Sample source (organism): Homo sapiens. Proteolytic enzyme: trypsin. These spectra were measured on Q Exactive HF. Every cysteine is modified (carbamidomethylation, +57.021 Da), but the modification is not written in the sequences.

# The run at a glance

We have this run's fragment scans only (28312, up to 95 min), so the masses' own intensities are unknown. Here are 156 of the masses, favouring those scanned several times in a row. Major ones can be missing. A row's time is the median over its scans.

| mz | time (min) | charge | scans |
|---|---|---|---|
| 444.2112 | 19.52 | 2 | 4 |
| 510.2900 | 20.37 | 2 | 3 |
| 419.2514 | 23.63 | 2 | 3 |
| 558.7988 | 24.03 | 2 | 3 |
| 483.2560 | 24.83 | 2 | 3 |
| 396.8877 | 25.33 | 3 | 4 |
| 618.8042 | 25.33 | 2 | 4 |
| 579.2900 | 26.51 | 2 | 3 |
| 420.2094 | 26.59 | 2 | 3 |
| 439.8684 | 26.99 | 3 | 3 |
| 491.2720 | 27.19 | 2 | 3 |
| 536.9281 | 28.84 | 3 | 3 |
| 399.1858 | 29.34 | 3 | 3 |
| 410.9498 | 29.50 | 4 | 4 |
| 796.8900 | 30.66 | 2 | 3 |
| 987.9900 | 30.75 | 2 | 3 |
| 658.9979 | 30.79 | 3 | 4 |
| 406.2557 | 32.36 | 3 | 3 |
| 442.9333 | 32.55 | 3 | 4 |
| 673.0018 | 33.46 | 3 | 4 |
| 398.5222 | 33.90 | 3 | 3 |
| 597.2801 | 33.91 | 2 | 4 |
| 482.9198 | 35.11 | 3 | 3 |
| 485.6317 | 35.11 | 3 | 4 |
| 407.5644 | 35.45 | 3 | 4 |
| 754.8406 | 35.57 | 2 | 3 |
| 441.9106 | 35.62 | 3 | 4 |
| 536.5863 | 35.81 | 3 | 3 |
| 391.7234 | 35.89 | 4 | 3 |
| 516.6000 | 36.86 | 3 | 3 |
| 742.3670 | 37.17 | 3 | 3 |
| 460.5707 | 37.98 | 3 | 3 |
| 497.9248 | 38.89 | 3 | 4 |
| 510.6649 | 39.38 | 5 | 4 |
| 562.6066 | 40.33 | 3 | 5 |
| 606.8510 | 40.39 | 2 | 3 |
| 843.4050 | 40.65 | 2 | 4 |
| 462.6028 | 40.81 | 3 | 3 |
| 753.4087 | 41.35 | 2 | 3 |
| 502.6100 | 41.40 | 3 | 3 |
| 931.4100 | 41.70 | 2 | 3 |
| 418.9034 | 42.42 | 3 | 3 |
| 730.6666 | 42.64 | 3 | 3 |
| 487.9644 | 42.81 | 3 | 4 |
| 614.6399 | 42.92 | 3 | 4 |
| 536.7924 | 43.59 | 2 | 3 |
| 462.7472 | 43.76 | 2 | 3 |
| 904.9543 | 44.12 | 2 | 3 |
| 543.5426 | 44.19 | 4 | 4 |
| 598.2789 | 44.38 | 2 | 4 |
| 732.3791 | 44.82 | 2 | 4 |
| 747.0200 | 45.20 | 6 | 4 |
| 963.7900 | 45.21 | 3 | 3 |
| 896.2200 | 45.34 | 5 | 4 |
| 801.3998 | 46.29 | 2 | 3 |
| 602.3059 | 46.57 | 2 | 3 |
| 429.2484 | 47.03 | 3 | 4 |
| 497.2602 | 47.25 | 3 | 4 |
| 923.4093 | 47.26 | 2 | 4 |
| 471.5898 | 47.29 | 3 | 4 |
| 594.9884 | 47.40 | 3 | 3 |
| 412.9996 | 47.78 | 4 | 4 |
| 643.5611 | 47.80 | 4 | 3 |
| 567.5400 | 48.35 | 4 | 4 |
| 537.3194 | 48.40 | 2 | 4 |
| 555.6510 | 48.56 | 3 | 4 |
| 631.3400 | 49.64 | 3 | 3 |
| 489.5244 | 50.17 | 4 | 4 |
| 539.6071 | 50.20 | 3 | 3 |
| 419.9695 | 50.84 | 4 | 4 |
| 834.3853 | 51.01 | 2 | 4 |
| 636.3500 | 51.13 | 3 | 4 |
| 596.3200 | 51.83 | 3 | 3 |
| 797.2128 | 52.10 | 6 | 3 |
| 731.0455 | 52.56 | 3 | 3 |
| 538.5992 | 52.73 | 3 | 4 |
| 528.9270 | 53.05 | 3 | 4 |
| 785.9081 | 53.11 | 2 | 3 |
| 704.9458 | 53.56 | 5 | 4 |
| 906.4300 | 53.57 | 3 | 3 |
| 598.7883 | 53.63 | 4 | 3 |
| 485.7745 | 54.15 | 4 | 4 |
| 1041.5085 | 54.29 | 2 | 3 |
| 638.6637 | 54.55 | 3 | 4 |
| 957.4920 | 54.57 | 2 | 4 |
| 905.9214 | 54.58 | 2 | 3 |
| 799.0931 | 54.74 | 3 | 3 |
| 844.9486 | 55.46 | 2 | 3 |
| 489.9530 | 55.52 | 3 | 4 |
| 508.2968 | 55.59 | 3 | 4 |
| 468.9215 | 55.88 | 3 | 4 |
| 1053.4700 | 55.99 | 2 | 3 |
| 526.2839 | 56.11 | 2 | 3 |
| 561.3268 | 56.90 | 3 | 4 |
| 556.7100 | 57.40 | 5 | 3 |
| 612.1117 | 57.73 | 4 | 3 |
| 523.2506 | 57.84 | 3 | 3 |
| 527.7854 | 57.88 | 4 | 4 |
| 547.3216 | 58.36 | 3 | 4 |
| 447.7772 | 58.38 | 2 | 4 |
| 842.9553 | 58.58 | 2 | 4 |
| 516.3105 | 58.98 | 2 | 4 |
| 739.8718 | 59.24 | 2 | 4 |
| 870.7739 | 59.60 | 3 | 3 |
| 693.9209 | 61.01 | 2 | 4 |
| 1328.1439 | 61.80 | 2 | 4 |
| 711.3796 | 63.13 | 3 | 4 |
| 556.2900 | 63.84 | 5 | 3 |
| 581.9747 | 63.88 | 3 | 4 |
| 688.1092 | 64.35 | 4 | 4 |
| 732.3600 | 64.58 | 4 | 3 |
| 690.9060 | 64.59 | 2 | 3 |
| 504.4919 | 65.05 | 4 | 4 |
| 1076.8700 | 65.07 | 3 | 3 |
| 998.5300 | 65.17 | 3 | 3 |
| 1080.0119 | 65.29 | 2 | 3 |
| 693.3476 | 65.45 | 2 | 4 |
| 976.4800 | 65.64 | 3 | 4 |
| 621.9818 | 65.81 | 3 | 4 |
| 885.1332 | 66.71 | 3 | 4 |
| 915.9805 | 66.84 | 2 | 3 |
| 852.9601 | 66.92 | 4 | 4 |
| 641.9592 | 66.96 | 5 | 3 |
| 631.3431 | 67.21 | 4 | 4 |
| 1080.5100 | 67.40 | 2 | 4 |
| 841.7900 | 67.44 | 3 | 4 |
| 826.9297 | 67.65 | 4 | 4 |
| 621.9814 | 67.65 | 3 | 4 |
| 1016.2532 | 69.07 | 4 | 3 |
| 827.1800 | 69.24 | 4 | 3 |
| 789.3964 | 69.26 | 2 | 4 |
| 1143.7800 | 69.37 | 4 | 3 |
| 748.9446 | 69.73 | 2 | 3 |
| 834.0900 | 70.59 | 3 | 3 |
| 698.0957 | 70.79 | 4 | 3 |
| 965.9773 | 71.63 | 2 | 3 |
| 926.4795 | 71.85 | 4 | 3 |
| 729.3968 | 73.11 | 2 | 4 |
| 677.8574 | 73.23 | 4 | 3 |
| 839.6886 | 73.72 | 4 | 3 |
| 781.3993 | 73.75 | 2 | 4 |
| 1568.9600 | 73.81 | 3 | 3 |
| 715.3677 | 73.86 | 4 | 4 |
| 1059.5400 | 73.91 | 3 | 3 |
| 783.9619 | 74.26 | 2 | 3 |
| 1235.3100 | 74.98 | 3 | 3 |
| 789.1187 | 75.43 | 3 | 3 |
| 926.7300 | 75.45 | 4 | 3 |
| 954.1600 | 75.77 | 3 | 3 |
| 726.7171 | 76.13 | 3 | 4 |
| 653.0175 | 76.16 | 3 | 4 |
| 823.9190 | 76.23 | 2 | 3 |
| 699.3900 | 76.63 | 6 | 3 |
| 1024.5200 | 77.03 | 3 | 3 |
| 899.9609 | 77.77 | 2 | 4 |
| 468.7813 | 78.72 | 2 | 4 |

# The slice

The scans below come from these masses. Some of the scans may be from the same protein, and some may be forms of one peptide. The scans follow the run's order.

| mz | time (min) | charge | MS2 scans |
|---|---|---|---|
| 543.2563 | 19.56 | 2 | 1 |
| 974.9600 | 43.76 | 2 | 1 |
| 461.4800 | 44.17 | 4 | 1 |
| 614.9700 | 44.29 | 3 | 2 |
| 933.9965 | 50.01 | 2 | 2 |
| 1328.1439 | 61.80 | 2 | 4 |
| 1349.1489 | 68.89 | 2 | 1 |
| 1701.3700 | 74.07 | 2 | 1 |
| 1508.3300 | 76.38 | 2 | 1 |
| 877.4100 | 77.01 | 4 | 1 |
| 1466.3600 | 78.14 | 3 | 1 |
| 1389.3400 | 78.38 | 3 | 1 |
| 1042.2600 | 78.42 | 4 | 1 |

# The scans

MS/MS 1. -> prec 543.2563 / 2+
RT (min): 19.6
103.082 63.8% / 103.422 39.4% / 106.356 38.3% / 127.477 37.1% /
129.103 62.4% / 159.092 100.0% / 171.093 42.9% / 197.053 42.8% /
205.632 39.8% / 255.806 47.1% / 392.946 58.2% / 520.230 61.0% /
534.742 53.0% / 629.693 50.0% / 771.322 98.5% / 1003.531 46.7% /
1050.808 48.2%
Peak assignments: [(520.230, "y4"), (771.322, "y6"), (534.742, "precursor-17^2+"), (159.092, "Imm-W")]
Putative IDs:
1. WKNHGCQR (likely)
Protein: Protein-glutamine gamma-glutamyltransferase 2 (TGM2, P21980), if the peptide is right

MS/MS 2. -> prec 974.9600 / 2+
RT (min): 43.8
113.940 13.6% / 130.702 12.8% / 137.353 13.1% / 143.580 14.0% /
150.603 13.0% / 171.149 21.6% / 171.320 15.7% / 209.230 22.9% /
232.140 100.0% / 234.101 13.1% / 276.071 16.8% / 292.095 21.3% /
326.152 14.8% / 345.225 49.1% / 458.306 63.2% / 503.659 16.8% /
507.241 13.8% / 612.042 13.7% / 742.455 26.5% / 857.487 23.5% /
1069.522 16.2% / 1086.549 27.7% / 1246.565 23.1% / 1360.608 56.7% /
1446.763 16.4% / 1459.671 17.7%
Peak assignments: [(232.140, "y2"), (345.225, "y3"), (458.306, "y4"), (742.455, "y7"), (857.487, "y8"), (1086.549, "y10"), (1246.565, "y11"), (1360.608, "y12"), (1459.671, "y13"), (1069.522, "y10-17"), (171.149, "a2"), (292.095, "int. SGM(ox)")]
Putative IDs:
1. VVSGM(ox)VNCNDDQGVLLGR (probable)
Protein: Protein-glutamine gamma-glutamyltransferase 2 (TGM2, P21980)

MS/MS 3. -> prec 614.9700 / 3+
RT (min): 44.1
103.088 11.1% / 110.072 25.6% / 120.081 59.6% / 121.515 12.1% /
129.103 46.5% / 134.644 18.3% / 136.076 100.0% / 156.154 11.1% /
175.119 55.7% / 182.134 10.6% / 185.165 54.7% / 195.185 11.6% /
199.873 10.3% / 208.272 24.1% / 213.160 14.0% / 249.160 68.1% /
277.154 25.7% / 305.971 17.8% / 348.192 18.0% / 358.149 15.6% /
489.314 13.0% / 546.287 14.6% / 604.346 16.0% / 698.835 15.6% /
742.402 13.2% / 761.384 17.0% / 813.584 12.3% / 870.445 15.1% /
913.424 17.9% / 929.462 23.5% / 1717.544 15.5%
Peak assignments: [(175.119, "y1"), (489.314, "y4"), (604.346, "y5"), (870.445, "y7"), (698.835, "y11^2+"), (277.154, "b2"), (348.192, "b3"), (249.160, "a2"), (110.072, "Imm-H"), (120.081, "Imm-F"), (136.076, "Imm-Y")]
Putative IDs:
1. LYAVFTDYEHDKVSR (confident)
Protein: Polyribonucleotide nucleotidyltransferase 1, mitochondrial (PNPT1, Q8TCS8)

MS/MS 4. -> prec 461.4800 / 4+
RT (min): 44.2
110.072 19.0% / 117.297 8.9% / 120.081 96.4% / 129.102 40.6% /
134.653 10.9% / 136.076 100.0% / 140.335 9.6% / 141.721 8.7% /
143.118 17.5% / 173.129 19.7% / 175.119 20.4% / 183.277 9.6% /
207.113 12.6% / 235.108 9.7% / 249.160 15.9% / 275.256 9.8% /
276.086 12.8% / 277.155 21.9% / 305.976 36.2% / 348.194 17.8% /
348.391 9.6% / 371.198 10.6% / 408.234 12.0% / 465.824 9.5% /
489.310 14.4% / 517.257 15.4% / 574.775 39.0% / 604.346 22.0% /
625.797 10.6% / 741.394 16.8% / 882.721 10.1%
The same neutral mass as scan 3, in a different charge state and at about the same time. Shared peaks include scan 3's b2, b3, y1, y4 and y5.
Peak assignments: [(175.119, "y1"), (489.310, "y4"), (604.346, "y5"), (741.394, "y6"), (371.198, "y6^2+"), (517.257, "y8^2+"), (574.775, "y9^2+"), (277.155, "b2"), (348.194, "b3"), (249.160, "a2"), (207.113, "int. YA-28"), (235.108, "int. YA"), (110.072, "Imm-H"), (120.081, "Imm-F"), (136.076, "Imm-Y")]
Putative IDs:
1. LYAVFTDYEHDKVSR (confident)
Protein: Polyribonucleotide nucleotidyltransferase 1, mitochondrial (PNPT1, Q8TCS8)

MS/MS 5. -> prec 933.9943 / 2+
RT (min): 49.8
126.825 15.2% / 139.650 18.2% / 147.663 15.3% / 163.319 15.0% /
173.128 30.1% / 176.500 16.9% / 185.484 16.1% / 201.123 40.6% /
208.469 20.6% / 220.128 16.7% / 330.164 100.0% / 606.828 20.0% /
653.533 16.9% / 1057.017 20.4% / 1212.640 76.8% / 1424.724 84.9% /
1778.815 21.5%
Peak assignments: [(1212.640, "y11"), (606.828, "y11^2+"), (1424.724, "y13"), (201.123, "b2"), (330.164, "b3"), (173.128, "a2")]
Putative IDs:
1. TVEIPDPVEAGEEVKVR (probable)
Protein: Protein-glutamine gamma-glutamyltransferase 2 (TGM2, P21980)

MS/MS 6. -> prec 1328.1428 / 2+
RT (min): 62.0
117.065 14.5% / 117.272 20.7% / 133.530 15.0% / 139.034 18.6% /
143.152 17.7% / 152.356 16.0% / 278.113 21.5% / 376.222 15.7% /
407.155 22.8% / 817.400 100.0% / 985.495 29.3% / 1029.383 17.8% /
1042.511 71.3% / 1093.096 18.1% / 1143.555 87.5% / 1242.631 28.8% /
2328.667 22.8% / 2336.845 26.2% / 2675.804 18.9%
Peak assignments: [(376.222, "y4"), (817.400, "y8"), (985.495, "y10"), (1042.511, "y11"), (1143.555, "y12"), (1242.631, "y13"), (278.113, "b2"), (407.155, "b3")]
Putative IDs:
1. NYEASVDSLTFSVVTGPAPSQEAGTK (probable)
Protein: Protein-glutamine gamma-glutamyltransferase 2 (TGM2, P21980)

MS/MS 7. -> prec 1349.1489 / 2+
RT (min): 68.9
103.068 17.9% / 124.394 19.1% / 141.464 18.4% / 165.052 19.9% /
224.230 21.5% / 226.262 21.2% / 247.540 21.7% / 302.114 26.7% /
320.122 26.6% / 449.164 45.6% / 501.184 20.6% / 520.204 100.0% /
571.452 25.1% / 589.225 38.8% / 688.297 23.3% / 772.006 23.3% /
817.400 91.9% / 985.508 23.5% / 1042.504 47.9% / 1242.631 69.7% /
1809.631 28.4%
Peak assignments: [(817.400, "y8"), (985.508, "y10"), (1042.504, "y11"), (1242.631, "y13"), (320.122, "b2"), (449.164, "b3"), (520.204, "b4"), (302.114, "b2-18"), (589.225, "b5-18"), (688.297, "b6-18")]
Putative IDs:
1. (ac)-NYEASVDSLTFSVVTGPAPSQEAGTK (possible)
Protein: Protein-glutamine gamma-glutamyltransferase 2 (TGM2, P21980), if the peptide is right

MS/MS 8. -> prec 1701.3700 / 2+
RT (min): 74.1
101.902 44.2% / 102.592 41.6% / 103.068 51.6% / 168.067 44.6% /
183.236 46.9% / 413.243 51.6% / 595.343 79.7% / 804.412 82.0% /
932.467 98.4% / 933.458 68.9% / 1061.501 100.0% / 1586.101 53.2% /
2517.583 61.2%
Peak assignments: [(804.412, "y7"), (932.467, "y9"), (1061.501, "y10"), (413.243, "b4")]
Putative IDs:
1. LVAEVSLQNPLPVALEGCTFTVEGAGLTEEQK isolated at M+2 (unlikely)
2. LVAEVSLQN(deam)PLPVALEGCTFTVEGAGLTEEQK isolated at M+1 (unlikely)
3. LVAEVSLQ(deam)NPLPVALEGCTFTVEGAGLTEEQK isolated at M+1 (unlikely)
Protein: Protein-glutamine gamma-glutamyltransferase 2 (TGM2, P21980), if the peptide is right

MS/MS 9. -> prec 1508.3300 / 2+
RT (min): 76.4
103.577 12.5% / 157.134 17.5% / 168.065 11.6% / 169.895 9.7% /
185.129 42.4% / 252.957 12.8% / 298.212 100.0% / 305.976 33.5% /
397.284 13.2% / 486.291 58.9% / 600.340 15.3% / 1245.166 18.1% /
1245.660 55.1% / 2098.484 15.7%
Peak assignments: [(486.291, "y4"), (600.340, "y5"), (1245.166, "y21^2+"), (185.129, "b2"), (298.212, "b3"), (397.284, "b4"), (157.134, "a2"), (1245.660, "y21^2+ 13C")]
Putative IDs:
1. ALLVEPVINSYLLAERDLYLENPEIK isolated at M+1 (possible)
Protein: Protein-glutamine gamma-glutamyltransferase 2 (TGM2, P21980), if the peptide is right

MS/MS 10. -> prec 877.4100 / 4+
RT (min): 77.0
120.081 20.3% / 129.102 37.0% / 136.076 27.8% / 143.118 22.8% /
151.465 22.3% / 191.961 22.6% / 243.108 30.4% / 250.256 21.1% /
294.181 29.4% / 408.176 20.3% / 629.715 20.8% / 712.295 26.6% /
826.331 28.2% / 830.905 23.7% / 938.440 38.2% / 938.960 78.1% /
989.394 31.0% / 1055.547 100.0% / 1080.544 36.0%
Peak assignments: [(294.181, "y2"), (712.295, "y6"), (826.331, "y7"), (989.394, "y8"), (938.440, "b16^2+"), (129.102, "y1-18"), (120.081, "Imm-F"), (136.076, "Imm-Y")]
Putative IDs:
1. TDPEKGEIEDYRLLTDILGIEDYNGDMDFK isolated at M+2 (possible)
Protein: Polyribonucleotide nucleotidyltransferase 1, mitochondrial (PNPT1, Q8TCS8), if the peptide is right

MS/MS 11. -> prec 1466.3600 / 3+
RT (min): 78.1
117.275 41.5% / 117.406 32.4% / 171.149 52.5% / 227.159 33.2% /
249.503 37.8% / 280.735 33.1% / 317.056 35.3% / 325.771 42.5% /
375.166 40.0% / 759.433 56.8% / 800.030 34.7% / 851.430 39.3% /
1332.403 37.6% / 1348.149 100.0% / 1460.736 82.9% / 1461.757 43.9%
Peak assignments: [(759.433, "y7"), (1460.736, "y13"), (171.149, "a2"), (375.166, "int. VSGM")]
Putative IDs:
1. VVSGMVNCNDDQGVLLGRWDNNYGDGVSPMSWIGSVDILR isolated at M+2 (unlikely)
2. VVSGMVNCNDDQGVLLGRWDNN(deam)YGDGVSPMSWIGSVDILR isolated at M+1 (unlikely)
3. VVSGMVNCNDDQGVLLGRWDN(deam)NYGDGVSPMSWIGSVDILR isolated at M+1 (unlikely)
4. VVSGMVN(deam)CNDDQGVLLGRWDNNYGDGVSPMSWIGSVDILR isolated at M+1 (unlikely)
Protein: Protein-glutamine gamma-glutamyltransferase 2 (TGM2, P21980), if the peptide is right

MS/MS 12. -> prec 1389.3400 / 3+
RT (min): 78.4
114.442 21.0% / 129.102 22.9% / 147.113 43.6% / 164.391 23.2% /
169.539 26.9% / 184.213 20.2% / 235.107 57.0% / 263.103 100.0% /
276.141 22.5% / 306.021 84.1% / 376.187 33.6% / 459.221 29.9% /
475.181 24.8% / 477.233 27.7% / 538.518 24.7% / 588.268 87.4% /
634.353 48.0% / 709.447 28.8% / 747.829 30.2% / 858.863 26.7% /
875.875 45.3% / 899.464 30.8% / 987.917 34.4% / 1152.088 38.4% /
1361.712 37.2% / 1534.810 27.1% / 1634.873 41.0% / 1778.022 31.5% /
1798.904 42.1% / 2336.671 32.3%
Peak assignments: [(147.113, "y1"), (634.353, "y6"), (1634.873, "y15"), (899.464, "y16^2+"), (263.103, "b2"), (376.187, "b3"), (477.233, "b4"), (747.829, "b12^2+"), (875.875, "b14^2+"), (129.102, "y1-18"), (459.221, "b4-18"), (588.268, "b5-18"), (235.107, "a2")]
Putative IDs:
1. DFITEICKDDQEQQLEFGAVYTATITEIRDTGVMVK isolated at M+2 (likely)
Protein: Polyribonucleotide nucleotidyltransferase 1, mitochondrial (PNPT1, Q8TCS8), if the peptide is right

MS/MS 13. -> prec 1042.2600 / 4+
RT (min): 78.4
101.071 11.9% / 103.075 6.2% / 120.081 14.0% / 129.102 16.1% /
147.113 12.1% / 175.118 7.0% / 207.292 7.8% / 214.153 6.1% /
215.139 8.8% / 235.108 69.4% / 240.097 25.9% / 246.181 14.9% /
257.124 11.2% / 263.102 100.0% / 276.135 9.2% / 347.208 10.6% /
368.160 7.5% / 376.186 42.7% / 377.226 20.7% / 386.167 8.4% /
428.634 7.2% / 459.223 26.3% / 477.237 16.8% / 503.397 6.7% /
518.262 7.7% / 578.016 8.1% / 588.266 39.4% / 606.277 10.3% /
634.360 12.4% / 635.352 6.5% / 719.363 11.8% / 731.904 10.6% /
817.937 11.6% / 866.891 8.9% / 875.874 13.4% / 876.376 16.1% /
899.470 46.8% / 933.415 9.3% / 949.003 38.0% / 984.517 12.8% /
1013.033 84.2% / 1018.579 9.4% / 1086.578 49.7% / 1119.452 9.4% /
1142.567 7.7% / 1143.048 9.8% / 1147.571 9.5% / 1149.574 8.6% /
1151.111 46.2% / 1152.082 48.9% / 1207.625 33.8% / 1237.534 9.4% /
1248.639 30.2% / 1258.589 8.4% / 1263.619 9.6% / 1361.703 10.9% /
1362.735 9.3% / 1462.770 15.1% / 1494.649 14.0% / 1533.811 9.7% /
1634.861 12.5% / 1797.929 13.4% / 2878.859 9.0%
Peak assignments: [(147.113, "y1"), (246.181, "y2"), (377.226, "y3"), (634.360, "y6"), (1018.579, "y9"), (1248.639, "y11"), (1462.770, "y13"), (731.904, "y13^2+"), (1533.811, "y14"), (1634.861, "y15"), (817.937, "y15^2+"), (1797.929, "y16"), (899.470, "y16^2+"), (949.003, "y17^2+"), (984.517, "y18^2+"), (1013.033, "y19^2+"), (1086.578, "y20^2+"), (1151.111, "y21^2+"), (1207.625, "y22^2+"), (1263.619, "y33^3+"), (263.102, "b2"), (376.186, "b3"), (477.237, "b4"), (606.277, "b5"), (719.363, "b6"), (1237.534, "b10"), (1494.649, "b12"), (875.874, "b14^2+"), (129.102, "y1-18"), (1142.567, "y21-17^2+"), (459.223, "b4-18"), (588.266, "b5-18"), (866.891, "b14-18^2+"), (235.108, "a2"), (215.139, "int. IT"), (257.124, "int. QQ"), (276.135, "int. FGA"), (386.167, "int. QEQ"), (518.262, "int. QLEF"), (101.071, "Imm-Q"), (120.081, "Imm-F"), (876.376, "b14^2+ 13C")]
Putative IDs:
1. DFITEICKDDQEQQLEFGAVYTATITEIRDTGVMVK isolated at M+2 (likely)
2. DFITEICKDDQEQQ(deam)LEFGAVYTATITEIRDTGVMVK isolated at M+1 (unlikely)
3. DFITEICKDDQEQ(deam)QLEFGAVYTATITEIRDTGVMVK isolated at M+1 (unlikely)
Protein: Polyribonucleotide nucleotidyltransferase 1, mitochondrial (PNPT1, Q8TCS8)

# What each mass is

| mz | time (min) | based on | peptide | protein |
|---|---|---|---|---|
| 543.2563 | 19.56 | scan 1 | WKNHGCQR (uncertain) | TGM2, if the peptide is right |
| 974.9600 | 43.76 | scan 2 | VVSGM(ox)VNCNDDQGVLLGR | TGM2 |
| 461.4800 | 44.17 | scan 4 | LYAVFTDYEHDKVSR | PNPT1 |
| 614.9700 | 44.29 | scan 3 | LYAVFTDYEHDKVSR | PNPT1 |
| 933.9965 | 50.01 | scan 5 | TVEIPDPVEAGEEVKVR | TGM2 |
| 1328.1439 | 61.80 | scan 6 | NYEASVDSLTFSVVTGPAPSQEAGTK | TGM2 |
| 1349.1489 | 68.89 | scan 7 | (ac)-NYEASVDSLTFSVVTGPAPSQEAGTK (only a guess) | TGM2, if the peptide is right |
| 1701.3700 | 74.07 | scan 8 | LVAEVSLQNPLPVALEGCTFTVEGAGLTEEQK isolated at M+2 (only a guess) | TGM2, if the peptide is right |
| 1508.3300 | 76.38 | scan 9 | ALLVEPVINSYLLAERDLYLENPEIK isolated at M+1 (uncertain) | TGM2, if the peptide is right |
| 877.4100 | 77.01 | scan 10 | TDPEKGEIEDYRLLTDILGIEDYNGDMDFK isolated at M+2 (uncertain) | PNPT1, if the peptide is right |
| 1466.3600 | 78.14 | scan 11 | VVSGMVNCNDDQGVLLGRWDNNYGDGVSPMSWIGSVDILR isolated at M+2 (only a guess) | TGM2, if the peptide is right |
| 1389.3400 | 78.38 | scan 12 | DFITEICKDDQEQQLEFGAVYTATITEIRDTGVMVK isolated at M+2 (uncertain) | PNPT1, if the peptide is right |
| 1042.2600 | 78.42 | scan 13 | DFITEICKDDQEQQLEFGAVYTATITEIRDTGVMVK isolated at M+2 (uncertain) | PNPT1 |

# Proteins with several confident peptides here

- Scans 2, 5 and 6: 3 peptides of Protein-glutamine gamma-glutamyltransferase 2 (TGM2, P21980). These scans cover residues 49-74, 223-240 and 635-651 of its 687 residues. Scans 1, 7, 8, 9 and 11 may belong here too.
- Scans 3, 4 and 13: 2 peptides of Polyribonucleotide nucleotidyltransferase 1, mitochondrial (PNPT1, Q8TCS8). These scans cover residues 295-309 and 662-697 of its 783 residues. Scans 10 and 12 may belong here too.